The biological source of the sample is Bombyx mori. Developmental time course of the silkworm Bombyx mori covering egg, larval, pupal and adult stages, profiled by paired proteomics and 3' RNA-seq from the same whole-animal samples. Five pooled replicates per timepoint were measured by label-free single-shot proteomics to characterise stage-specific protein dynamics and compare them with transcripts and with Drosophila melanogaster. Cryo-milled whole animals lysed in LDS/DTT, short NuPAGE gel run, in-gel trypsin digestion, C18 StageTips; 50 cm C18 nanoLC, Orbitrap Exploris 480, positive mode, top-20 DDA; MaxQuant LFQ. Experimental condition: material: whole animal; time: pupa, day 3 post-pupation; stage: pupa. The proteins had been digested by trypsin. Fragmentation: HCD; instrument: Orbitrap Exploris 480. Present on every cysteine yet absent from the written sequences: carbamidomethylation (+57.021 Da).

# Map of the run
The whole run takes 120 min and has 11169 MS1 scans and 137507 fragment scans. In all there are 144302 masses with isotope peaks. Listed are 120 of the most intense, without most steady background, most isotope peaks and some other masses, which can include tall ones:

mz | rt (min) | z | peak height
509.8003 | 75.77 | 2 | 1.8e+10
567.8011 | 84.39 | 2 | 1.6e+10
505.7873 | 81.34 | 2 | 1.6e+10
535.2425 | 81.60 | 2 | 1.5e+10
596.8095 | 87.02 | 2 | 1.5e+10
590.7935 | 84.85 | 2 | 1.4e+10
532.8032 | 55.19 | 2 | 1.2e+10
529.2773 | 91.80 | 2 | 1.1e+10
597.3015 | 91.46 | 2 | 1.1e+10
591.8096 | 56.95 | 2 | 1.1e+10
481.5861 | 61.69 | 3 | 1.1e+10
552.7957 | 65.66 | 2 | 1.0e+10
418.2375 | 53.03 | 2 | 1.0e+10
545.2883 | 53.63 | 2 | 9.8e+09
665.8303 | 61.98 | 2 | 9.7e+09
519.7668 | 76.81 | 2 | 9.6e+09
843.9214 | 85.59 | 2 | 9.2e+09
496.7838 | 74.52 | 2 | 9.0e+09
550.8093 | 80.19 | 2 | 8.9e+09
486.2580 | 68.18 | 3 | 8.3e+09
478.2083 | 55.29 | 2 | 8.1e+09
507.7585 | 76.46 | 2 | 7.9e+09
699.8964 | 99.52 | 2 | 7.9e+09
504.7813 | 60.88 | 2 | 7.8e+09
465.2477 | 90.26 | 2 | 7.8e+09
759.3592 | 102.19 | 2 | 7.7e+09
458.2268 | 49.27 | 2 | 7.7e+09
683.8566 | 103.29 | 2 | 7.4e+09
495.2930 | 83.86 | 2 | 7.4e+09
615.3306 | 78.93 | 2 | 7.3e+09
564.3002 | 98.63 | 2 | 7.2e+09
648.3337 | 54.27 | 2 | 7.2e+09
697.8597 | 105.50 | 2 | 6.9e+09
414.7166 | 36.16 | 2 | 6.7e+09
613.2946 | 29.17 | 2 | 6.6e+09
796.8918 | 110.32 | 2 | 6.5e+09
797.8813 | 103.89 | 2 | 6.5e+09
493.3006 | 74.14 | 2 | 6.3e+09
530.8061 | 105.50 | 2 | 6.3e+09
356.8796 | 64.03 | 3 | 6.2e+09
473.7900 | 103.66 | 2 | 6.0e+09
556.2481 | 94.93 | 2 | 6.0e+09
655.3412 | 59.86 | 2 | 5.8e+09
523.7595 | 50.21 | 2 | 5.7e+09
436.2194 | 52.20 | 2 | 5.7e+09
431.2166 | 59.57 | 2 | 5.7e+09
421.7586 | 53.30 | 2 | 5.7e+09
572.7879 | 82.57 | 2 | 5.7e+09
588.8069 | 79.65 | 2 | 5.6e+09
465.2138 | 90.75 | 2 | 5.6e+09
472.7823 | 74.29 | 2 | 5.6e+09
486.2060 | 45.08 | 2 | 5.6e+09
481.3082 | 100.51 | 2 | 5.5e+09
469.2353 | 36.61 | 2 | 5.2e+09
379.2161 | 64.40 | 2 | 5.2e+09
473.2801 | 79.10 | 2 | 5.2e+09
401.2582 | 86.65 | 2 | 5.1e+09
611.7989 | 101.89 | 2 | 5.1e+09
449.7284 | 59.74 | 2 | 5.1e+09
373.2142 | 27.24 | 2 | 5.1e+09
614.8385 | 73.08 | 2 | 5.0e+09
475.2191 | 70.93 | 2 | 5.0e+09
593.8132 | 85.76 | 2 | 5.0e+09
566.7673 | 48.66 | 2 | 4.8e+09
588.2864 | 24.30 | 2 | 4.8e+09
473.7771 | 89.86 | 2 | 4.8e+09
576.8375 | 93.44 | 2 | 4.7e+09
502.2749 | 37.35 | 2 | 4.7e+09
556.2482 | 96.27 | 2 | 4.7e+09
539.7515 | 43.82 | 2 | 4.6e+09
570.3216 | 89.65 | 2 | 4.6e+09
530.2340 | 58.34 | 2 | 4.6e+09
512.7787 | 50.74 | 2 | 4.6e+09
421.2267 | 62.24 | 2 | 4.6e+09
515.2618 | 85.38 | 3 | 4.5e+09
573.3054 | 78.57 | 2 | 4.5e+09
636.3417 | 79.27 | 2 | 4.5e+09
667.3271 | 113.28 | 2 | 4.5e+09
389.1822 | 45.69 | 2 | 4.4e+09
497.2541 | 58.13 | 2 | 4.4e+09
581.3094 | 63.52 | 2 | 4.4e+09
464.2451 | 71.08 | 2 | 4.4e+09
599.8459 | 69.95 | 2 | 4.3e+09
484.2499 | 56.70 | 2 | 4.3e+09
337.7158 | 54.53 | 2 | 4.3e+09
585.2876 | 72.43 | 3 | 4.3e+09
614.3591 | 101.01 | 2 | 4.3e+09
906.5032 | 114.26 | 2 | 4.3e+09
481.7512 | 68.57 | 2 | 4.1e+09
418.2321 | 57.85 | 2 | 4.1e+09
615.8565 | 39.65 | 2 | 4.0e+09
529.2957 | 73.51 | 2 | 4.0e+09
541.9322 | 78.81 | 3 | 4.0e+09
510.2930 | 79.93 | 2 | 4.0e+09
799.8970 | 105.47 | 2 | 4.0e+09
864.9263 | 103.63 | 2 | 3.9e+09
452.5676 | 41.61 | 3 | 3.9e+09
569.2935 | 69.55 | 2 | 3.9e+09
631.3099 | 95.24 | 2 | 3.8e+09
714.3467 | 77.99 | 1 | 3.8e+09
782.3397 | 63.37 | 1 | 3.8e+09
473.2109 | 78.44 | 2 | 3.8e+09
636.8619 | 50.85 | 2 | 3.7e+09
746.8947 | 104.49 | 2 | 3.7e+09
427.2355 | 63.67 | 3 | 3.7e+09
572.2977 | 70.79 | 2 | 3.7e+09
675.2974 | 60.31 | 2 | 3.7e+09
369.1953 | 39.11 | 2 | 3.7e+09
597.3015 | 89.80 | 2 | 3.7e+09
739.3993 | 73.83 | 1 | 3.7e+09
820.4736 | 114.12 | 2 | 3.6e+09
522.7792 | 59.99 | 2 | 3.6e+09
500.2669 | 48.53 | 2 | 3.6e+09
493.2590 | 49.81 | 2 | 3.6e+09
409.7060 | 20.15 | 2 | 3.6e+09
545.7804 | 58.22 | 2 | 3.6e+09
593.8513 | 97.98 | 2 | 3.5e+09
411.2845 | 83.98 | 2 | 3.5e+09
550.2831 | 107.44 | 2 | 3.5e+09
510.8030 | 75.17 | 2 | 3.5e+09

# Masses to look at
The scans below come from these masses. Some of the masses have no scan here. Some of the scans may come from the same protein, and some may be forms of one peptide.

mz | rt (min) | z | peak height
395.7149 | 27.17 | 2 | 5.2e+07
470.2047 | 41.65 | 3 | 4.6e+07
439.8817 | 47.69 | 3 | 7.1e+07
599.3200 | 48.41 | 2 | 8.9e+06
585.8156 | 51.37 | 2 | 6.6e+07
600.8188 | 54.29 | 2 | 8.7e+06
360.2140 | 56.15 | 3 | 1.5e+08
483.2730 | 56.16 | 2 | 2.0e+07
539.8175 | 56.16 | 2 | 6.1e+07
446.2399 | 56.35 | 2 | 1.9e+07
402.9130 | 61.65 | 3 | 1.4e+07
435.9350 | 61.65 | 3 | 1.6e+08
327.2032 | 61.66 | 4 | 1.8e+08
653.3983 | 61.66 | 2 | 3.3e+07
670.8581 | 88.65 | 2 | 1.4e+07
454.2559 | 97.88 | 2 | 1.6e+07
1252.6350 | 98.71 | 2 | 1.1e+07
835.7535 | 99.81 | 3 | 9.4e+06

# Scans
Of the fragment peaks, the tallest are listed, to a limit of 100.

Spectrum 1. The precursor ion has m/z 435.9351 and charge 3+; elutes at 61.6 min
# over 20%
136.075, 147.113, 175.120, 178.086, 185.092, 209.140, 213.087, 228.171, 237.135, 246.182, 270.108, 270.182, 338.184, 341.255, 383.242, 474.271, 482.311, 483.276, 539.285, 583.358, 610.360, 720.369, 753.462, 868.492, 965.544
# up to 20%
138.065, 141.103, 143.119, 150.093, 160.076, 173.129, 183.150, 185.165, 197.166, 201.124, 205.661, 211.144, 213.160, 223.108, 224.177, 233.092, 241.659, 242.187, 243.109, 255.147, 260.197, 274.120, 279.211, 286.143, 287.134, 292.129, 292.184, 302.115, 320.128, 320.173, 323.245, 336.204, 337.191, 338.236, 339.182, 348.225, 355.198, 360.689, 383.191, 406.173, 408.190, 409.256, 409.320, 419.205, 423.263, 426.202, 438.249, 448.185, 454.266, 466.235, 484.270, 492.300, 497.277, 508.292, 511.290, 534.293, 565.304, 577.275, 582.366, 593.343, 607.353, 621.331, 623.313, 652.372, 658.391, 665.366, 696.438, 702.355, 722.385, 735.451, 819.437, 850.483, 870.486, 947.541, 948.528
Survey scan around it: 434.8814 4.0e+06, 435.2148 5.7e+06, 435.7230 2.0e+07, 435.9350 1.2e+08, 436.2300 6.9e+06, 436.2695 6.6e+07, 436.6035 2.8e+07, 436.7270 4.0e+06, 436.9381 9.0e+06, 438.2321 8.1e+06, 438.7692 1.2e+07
ID: VKIPDGLTVHVK (very high)
Identified fragments:
583.358  y5
483.276  y9^2
383.242  y3
338.184  int(TVH)
237.135  int(VH)
868.492  y8
228.171  b2
147.113  y1
341.255  b3
965.544  y9
753.462  y7
482.311  y4
246.182  y2
474.271  y9-H2O^2
213.087  int(PD)
270.108  int(PDG)
610.360  b6
209.140  int(VH-CO)
185.092  int(PD-CO)
173.129  int(TV-CO)
336.204  int(VHV)
292.184  y5^2
323.245  b3-H2O
242.187  int(KI)
850.483  y8-H2O
696.438  y6
211.144  b2-NH3
383.191  int(IPDG)
947.541  y9-H2O
320.173  int(TVH-H2O)
582.366  a6
201.124  int(TV)
735.451  y7-H2O
454.266  int(KIPD)
286.143  int(DGL)
241.659  y4^2

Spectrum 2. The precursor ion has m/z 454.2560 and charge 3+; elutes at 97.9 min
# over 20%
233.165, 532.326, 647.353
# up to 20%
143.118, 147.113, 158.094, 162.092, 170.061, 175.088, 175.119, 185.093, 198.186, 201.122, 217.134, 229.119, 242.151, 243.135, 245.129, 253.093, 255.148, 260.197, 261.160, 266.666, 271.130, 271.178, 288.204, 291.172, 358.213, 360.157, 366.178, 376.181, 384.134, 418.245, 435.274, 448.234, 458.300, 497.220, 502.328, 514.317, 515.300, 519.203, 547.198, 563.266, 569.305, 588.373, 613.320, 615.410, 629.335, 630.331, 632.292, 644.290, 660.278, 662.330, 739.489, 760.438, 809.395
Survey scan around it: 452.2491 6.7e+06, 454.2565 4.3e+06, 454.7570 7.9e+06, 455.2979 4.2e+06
ID: no confident match

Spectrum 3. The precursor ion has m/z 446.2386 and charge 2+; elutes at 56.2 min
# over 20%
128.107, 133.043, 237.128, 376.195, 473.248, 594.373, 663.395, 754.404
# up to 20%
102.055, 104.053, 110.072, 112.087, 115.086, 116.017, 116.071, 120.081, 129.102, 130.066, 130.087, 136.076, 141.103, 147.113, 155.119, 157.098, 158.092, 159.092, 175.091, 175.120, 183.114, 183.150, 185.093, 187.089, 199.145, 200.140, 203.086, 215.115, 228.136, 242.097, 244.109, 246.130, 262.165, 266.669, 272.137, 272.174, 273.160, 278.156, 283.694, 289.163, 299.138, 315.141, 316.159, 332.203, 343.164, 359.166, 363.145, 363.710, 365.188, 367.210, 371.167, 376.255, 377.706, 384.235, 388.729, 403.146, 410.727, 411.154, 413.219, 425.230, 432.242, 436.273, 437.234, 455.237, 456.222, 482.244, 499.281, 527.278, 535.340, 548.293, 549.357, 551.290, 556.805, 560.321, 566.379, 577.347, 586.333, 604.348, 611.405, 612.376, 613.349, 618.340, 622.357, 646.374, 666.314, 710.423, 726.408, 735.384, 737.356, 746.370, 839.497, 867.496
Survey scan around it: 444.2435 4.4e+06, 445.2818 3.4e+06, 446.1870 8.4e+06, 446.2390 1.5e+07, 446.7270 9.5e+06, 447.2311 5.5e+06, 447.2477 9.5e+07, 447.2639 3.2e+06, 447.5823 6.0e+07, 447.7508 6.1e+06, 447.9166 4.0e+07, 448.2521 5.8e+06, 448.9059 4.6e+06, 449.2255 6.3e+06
ID: none found

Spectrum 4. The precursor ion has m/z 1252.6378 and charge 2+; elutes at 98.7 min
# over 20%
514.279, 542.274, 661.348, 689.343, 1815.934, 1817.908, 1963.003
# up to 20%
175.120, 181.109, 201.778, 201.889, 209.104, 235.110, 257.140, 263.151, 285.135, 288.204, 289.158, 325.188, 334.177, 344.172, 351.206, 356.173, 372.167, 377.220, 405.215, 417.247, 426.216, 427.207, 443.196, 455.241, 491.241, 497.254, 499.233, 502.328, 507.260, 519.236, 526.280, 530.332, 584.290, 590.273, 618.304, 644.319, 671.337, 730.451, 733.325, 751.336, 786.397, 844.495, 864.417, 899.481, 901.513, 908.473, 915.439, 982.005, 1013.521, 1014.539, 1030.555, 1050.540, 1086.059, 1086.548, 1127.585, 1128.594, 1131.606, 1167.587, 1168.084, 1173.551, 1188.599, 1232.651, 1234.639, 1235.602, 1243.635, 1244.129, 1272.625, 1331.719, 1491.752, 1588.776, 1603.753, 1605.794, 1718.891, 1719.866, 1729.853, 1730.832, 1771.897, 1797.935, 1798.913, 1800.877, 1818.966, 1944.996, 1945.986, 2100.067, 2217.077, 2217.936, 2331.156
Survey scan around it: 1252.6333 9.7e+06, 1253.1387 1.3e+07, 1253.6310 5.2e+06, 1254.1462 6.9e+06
ID: AVYAHFPINCVTTEGNSIIEIR (very high)
Identified fragments:
1815.934  y16
689.343  b6
542.274  b5
514.279  a5
661.348  a6
1963.003  y17
288.204  y2
334.177  b3
285.135  int(HF)
1605.794  y14
901.513  y8
175.120  y1
1232.651  y11
257.140  int(HF-CO)
405.215  b4
1798.913  y16-NH3
1050.540  y18^2
1491.752  y13
372.167  int(YAH)
356.173  int(AHF)
1244.129  precursor-NH3^2
1131.606  y10
209.104  int(AH)
1331.719  y12
2100.067  y18
982.005  y17^2
1718.891  y15
1168.084  y20^2 isotope
519.236  int(YAHF)
1030.555  y9
417.247  y3
1797.935  y16-H2O
530.332  y4
181.109  int(AH-CO)
908.473  y16^2
899.481  b8
1086.059  y19^2
1167.587  y20^2
1013.521  b9
1173.551  b10
730.451  y6
1945.986  y17-NH3
786.397  b7
1243.635  precursor-H2O^2
1272.625  b11
2217.077  b20
377.220  a4
1588.776  y14-NH3
1603.753  b14
671.337  b6-H2O
844.495  y7
325.188  int(PIN)
584.290  int(PINCV)
1944.996  y17-H2O
235.110  int(YA)

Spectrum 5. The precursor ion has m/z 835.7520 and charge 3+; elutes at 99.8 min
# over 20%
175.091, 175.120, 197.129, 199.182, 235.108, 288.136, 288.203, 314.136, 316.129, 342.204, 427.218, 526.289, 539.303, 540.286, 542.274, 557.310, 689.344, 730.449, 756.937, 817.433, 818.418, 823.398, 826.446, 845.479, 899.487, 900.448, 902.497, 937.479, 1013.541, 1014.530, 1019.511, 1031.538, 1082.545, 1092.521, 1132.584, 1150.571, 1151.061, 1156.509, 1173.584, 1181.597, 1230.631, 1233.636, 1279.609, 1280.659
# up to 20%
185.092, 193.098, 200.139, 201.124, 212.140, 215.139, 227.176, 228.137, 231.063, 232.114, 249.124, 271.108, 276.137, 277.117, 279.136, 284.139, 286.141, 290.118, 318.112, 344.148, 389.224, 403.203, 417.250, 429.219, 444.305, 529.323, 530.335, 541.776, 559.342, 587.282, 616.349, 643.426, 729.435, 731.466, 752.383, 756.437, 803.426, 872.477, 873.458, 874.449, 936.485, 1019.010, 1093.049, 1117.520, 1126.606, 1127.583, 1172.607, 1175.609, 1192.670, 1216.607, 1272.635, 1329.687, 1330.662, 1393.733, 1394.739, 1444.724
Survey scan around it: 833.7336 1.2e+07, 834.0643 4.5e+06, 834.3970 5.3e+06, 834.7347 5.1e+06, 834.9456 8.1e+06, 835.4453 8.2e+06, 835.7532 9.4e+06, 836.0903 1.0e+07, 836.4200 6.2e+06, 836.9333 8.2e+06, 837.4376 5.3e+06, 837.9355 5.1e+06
Against scan 4, this peptide measures about 0.97 Da heavier. Recurring here: that scan's b8, b9, b11, y1, y2, y3, y4 and y6. Shifted by that mass: that scan's y7 to 845.479, y8 to 902.497, y9 to 1031.538, y10 to 1132.584, y11 to 1233.636.
ID: AVYAHFPINCVTTEGN[Deamidated]SIIEIR (very high)
Identified fragments:
902.497  y8
175.120  y1
1233.636  y11
689.344  b6
1013.541  b9
730.449  y6
1132.584  y10
1031.538  y9
900.448  y16-NH3^2
288.203  y2
899.487  b8
1014.530  y9-NH3
542.274  b5
845.479  y7
1156.509  b10-NH3
587.282  b10^2
530.335  y4
643.426  y5
1272.635  b11
1216.607  y11-NH3
417.250  y3

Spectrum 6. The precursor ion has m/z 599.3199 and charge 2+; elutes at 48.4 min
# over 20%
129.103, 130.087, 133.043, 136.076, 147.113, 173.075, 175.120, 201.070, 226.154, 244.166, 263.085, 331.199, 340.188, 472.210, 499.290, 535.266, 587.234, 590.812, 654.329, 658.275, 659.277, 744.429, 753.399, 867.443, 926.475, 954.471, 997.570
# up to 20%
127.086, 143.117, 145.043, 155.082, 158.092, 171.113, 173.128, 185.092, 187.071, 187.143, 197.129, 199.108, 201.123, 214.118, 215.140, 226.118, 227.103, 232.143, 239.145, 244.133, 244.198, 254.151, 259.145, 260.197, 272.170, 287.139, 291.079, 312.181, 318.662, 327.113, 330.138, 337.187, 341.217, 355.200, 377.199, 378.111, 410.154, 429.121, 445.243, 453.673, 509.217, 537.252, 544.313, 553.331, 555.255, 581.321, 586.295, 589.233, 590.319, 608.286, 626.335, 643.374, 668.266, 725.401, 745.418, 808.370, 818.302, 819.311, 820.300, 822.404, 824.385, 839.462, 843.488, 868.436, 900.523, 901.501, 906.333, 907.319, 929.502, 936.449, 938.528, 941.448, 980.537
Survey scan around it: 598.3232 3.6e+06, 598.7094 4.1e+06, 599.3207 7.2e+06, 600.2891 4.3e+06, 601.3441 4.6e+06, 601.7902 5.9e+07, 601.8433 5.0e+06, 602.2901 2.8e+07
ID: no peptide assigned

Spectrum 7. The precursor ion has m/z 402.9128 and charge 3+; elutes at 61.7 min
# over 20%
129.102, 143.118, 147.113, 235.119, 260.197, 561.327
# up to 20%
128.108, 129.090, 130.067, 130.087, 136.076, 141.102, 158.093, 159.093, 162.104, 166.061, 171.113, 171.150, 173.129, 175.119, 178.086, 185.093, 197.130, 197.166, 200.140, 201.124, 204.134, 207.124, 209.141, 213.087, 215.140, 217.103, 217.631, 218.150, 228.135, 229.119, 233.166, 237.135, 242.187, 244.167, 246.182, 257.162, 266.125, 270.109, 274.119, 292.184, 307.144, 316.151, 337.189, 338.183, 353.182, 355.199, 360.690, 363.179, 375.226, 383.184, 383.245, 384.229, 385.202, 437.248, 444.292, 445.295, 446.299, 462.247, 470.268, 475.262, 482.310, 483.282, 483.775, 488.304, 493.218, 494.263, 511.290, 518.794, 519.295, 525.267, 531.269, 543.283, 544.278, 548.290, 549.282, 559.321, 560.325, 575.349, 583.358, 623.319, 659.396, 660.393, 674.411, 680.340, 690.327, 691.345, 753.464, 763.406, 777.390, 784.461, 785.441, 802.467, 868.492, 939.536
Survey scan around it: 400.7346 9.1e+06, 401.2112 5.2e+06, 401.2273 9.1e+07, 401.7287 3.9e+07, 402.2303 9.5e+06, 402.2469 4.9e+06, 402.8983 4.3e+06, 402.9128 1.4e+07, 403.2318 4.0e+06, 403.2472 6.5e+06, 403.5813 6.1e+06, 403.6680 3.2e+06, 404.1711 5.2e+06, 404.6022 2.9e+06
Compared with scan 1, the neutral mass is about 99.07 Da lighter. The two peak together, so the shorter may have broken off the longer in the ion source. The peaks in common include scan 1's y1, y2, y3, y4, y5, y5^2, y7 and y8. Moved by the same mass: scan 1's b3 to 242.187 (b2 here), b6 to 511.290 (b5 here).
ID: KIPDGLTVHVK (very high)
Identified fragments:
129.102  y1-H2O
147.113  y1
130.087  y1-NH3
583.358  y5
383.245  y3
868.492  y8
242.187  b2
246.182  y2
482.310  y4
753.464  y7
511.290  b5
494.263  b5-NH3
292.184  y5^2

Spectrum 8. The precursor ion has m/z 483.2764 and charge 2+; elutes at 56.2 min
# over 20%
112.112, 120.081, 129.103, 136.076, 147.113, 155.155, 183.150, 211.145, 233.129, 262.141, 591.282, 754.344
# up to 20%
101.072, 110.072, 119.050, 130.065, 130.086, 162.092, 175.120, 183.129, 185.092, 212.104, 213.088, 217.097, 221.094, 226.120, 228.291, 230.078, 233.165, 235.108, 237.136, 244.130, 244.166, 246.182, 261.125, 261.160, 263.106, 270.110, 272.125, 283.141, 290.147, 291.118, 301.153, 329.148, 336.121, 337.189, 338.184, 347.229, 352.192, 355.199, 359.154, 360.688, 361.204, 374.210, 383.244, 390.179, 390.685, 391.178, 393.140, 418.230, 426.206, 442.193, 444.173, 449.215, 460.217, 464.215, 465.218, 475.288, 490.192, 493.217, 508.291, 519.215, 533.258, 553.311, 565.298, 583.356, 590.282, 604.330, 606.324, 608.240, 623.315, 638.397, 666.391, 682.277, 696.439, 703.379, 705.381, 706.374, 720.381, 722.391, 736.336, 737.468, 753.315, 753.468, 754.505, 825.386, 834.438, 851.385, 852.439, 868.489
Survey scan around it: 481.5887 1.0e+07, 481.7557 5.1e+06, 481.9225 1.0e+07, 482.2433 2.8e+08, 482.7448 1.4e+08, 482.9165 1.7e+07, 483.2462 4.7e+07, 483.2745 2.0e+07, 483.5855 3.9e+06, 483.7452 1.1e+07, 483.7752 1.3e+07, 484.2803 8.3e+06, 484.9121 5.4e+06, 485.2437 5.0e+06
Against scan 7, this peptide measures about 241.18 Da lighter. The peaks in common include that scan's y1, y2, y3, y5, y7 and y8. Moved by the same mass: that scan's b5 to 270.110 (b3 here).
ID: PDGLTVHVK (high)
Identified fragments:
129.103  y1-H2O
147.113  y1
130.086  y1-NH3
110.072  imm H
868.489  y8
185.092  a2
383.244  y3
753.468  y7
213.088  b2
246.182  y2
583.356  y5
270.110  b3
720.381  b7
360.688  b7^2
565.298  b6-H2O
696.439  y6

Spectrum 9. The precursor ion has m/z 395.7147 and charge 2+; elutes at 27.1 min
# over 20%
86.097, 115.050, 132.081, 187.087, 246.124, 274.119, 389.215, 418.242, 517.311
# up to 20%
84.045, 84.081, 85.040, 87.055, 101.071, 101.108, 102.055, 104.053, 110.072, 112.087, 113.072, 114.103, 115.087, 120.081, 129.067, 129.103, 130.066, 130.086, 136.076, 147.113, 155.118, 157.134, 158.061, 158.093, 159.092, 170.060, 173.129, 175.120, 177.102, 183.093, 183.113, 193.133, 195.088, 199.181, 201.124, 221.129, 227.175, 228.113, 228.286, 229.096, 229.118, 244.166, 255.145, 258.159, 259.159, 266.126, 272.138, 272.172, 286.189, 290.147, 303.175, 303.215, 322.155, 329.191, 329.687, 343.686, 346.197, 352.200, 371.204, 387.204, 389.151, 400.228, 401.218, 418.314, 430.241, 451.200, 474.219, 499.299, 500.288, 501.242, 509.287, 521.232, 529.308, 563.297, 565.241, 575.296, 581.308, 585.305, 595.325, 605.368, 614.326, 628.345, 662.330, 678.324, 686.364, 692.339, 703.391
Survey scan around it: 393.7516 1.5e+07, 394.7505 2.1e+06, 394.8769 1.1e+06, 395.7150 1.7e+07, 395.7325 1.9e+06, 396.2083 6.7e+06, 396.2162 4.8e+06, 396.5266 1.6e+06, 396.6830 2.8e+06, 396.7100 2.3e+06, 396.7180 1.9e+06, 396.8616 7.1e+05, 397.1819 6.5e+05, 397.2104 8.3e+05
ID: unidentified

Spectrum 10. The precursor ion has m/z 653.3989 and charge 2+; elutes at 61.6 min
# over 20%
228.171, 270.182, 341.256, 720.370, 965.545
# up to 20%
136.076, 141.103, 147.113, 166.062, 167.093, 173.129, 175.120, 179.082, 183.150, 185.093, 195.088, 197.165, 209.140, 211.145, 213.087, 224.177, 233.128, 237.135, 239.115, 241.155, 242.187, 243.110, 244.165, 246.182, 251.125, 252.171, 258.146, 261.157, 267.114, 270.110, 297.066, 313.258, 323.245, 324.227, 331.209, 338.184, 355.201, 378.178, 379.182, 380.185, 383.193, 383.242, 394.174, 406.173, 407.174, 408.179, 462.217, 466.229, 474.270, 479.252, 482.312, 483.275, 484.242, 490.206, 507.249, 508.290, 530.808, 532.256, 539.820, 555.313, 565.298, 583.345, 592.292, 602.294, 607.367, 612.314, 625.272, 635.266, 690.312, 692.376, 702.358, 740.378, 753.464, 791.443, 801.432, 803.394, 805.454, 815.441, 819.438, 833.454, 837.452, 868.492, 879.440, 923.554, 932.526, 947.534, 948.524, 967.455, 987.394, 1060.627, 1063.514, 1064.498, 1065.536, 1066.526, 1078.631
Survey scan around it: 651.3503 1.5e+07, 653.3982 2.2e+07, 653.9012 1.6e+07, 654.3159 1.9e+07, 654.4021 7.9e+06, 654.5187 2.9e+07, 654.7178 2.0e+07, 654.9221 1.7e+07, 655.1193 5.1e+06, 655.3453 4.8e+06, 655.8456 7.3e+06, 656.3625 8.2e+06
The same neutral mass as scan 1, at another charge and at about the same time. Recurring here: scan 1's y1, y2, y3, y4, y7, y8, y9 and y9^2.
ID: VKIPDGLTVHVK (very high)
Identified fragments:
965.545  y9
228.171  b2
341.256  b3
383.242  y3
1078.631  y10
483.275  y9^2
753.464  y7
323.245  b3-H2O
147.113  y1
237.135  int(VH)
868.492  y8
947.534  y9-H2O
482.312  y4
539.820  y10^2
246.182  y2
209.140  int(VH-CO)
338.184  int(TVH)
324.227  b3-NH3
211.145  b2-NH3
270.110  int(PDG)
213.087  int(PD)
1060.627  b10
242.187  int(KI)
484.242  int(PDGLT)
474.270  y9-H2O^2
383.193  int(IPDG)
313.258  a3
948.524  y9-NH3
530.808  b10^2
185.093  int(PD-CO)
923.554  b9

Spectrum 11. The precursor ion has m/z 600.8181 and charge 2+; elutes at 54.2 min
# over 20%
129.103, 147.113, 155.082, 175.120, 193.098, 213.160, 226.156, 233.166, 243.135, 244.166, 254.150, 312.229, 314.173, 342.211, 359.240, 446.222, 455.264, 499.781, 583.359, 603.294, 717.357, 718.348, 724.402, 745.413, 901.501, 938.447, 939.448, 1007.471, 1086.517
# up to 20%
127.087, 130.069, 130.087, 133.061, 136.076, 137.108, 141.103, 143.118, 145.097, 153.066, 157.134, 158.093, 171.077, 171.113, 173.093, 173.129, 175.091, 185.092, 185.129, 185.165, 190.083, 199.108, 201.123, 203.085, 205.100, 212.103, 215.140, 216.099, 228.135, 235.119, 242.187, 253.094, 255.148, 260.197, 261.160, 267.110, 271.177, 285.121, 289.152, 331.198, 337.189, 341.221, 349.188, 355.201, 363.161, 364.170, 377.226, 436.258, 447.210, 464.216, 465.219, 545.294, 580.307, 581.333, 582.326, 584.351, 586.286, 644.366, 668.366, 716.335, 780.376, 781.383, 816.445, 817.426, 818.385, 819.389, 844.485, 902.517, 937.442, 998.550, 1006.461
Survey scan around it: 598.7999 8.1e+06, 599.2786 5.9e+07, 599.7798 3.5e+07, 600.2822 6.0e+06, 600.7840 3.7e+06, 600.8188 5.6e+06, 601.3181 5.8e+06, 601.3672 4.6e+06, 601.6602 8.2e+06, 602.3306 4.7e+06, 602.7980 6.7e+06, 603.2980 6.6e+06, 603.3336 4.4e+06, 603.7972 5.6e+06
ID: MAPGVTVVN[Deamidated]SPK (very high)
Identified fragments:
129.103  y1-H2O
244.166  y2
147.113  y1
745.413  y7
314.173  y3-NH3
499.781  y10^2
901.501  y9
254.150  int(PGV)
226.156  y2-H2O
446.222  y4
331.198  y3
175.091  a2
130.087  y1-NH3
545.294  y5
998.550  y10
844.485  y8
644.366  y6
203.085  b2
355.201  int(PGVT)

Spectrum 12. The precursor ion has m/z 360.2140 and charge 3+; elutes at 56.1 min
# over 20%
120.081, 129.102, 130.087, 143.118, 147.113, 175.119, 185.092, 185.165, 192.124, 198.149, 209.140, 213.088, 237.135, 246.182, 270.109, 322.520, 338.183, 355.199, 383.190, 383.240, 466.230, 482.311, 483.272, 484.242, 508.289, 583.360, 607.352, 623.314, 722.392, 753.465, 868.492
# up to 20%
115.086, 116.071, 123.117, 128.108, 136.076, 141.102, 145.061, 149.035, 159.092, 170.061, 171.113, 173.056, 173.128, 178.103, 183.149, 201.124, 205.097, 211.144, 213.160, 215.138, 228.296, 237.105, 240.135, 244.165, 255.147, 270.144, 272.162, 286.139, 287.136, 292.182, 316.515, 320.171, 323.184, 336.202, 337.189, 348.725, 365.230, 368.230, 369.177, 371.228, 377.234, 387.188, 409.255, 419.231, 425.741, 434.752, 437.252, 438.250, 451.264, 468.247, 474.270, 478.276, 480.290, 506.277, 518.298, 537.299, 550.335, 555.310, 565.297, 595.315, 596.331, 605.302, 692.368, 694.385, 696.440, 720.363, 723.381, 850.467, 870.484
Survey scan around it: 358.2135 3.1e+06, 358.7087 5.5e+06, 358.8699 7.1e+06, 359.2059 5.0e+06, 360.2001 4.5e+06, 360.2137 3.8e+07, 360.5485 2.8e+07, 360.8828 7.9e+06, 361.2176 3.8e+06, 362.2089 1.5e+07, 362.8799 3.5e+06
Relative to scan 8, this peptide measures about 113.08 Da heavier. The two peak together, so the shorter may have broken off the longer in the ion source. The peaks in common include that scan's y1, y2, y3, y5, y6, y7 and y8. Shifted by that mass: scan 8's b3 to 383.190 (b4 here).
ID: IPDGLTVHVK (very high)
Identified fragments:
868.492  y8
383.240  y3
322.520  y9^3
583.360  y5
753.465  y7
147.113  y1
246.182  y2
270.109  int(PDG)
129.102  y1-H2O
338.183  int(TVH)
482.311  y4
130.087  y1-NH3
355.199  a4
192.124  y3^2
483.272  y9^2
383.190  b4
484.242  int(PDGLT)
434.752  y8^2
437.252  int(TVHV)
696.440  y6
377.234  y7^2
336.202  int(VHV)
292.182  y5^2
183.149  a2
286.139  int(DGL)
850.467  y8-H2O
387.188  int(DGLT)
211.144  b2
425.741  y8-H2O^2
368.230  y7-H2O^2
365.230  y3-H2O
371.228  int(GLTV)
348.725  y6^2
474.270  y9-H2O^2
272.162  int(GLT)
320.171  int(TVH-H2O)
451.264  int(LTVH)

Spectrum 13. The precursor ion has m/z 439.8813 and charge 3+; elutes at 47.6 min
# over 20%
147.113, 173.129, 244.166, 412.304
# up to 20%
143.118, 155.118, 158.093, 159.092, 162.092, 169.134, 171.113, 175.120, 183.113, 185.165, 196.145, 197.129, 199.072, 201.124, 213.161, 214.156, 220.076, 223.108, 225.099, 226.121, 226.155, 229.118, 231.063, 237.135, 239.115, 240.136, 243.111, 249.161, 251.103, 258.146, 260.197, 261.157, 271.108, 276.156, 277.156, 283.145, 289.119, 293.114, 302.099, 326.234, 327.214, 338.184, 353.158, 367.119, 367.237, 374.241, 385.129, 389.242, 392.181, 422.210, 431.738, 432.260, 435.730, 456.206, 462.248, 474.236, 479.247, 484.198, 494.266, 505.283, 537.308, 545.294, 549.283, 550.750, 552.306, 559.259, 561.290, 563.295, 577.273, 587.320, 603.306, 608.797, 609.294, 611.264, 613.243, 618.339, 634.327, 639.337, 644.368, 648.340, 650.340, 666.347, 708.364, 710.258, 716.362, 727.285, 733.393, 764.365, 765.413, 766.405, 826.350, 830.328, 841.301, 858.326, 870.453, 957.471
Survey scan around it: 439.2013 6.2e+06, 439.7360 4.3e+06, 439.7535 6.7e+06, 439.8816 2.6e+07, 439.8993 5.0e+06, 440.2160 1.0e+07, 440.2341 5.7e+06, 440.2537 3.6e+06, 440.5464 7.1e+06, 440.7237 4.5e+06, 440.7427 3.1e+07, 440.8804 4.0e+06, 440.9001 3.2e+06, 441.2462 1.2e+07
ID: TVCSHVENMIK (very high)
Identified fragments:
173.129  a2
147.113  y1
559.259  y9^2
201.124  b2
260.197  y2
733.393  y6
435.730  y7^2
634.327  y5
385.129  int(CSH)
870.453  y7
484.198  int(VCSH)
479.247  y8^2
183.113  b2-H2O
367.119  int(CSH-H2O)
716.362  y6-NH3
505.283  y4
550.750  y9-NH3^2
608.797  y10^2
Probably co-isolated: HGGTPLHWAVSR [z=3] - y1 175.120, b4 353.158, y4 432.260, b6 563.295, y5 618.339, b9 957.471

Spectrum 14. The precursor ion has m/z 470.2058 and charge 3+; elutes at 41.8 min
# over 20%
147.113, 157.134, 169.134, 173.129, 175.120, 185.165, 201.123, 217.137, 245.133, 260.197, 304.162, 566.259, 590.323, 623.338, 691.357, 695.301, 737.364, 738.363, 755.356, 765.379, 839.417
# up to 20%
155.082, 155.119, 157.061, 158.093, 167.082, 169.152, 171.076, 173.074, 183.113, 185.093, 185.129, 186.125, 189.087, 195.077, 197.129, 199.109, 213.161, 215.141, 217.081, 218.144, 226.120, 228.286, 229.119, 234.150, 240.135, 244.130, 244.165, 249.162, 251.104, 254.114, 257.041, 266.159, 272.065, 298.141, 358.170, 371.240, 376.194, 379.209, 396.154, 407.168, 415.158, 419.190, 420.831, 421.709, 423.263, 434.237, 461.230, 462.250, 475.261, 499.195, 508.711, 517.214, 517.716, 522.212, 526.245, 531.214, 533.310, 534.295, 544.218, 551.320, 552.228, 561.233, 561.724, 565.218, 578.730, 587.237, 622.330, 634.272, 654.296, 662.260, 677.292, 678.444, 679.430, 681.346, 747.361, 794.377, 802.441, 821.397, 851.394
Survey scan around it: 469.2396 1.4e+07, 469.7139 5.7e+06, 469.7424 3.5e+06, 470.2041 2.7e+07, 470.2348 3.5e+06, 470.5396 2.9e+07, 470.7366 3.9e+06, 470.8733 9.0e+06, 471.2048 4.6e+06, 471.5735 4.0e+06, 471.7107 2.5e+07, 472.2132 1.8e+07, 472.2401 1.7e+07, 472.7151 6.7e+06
ID: none found
A peptide near this m/z would explain some peaks: SGVEFDER [z=2] - y1 175.120, b3 244.130, y2 304.162, y3 419.190, y4 566.259, y5 695.301, y7 851.394

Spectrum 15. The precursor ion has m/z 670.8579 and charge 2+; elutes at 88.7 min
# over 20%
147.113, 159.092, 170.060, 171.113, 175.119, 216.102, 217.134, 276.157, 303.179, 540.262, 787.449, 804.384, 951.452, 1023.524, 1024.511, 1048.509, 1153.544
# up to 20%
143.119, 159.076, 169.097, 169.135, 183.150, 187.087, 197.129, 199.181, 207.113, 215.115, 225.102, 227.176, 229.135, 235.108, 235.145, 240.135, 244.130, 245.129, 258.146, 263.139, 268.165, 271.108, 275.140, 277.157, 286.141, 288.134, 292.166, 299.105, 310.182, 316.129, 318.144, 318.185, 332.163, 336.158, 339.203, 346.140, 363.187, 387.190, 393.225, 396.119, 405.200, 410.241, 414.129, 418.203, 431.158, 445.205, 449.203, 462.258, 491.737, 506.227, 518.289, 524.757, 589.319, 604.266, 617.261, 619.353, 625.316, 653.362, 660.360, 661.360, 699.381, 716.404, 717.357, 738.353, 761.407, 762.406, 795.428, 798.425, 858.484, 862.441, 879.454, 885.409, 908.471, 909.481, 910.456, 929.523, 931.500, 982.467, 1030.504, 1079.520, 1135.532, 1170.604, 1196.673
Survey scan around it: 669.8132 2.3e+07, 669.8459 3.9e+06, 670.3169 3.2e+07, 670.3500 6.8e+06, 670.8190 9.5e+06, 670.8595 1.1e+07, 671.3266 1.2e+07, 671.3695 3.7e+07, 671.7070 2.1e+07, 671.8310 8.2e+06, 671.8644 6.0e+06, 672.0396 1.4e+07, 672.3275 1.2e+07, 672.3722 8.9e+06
ID: [Acetyl]-KFLDGLYVSEK (high)
Identified fragments:
1023.524  y9
147.113  y1
276.157  y2
171.113  b1
258.146  y2-H2O
910.456  y8
1170.604  y10
363.187  y3
795.428  y7
462.258  y4
625.316  y5
699.381  b6-NH3
143.119  a1
862.441  b7-NH3
716.404  b6
879.454  b7
318.185  b2

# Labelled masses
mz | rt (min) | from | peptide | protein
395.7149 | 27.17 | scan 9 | unlabelled | -
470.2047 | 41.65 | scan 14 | unlabelled | -
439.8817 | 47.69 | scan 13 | TVCSHVENMIK | RpL9
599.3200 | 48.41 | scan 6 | unlabelled | -
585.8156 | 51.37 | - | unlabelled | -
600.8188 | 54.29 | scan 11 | MAPGVTVVN[Deamidated]SPK | RpL9
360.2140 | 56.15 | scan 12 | IPDGLTVHVK | RpL9
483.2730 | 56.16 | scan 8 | PDGLTVHVK | RpL9
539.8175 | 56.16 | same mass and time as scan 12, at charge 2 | IPDGLTVHVK | RpL9
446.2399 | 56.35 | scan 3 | unlabelled | -
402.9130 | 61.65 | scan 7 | KIPDGLTVHVK | RpL9
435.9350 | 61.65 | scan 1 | VKIPDGLTVHVK | RpL9
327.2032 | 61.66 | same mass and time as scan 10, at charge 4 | VKIPDGLTVHVK | RpL9
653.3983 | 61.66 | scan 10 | VKIPDGLTVHVK | RpL9
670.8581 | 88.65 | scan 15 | [Acetyl]-KFLDGLYVSEK | RpL9
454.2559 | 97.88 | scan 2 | unlabelled | -
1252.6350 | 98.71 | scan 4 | AVYAHFPINCVTTEGNSIIEIR | RpL9
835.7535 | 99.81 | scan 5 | AVYAHFPINCVTTEGN[Deamidated]SIIEIR | RpL9

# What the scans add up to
- Scans 1, 4, 5, 7, 8, 10, 11, 12, 13 and 15: 8 peptides of Large ribosomal subunit protein uL6 (RpL9, Q5UAT1). These scans cover residues 10-21, 70-80, 92-113, 126-137 and 172-182 of its 190 residues.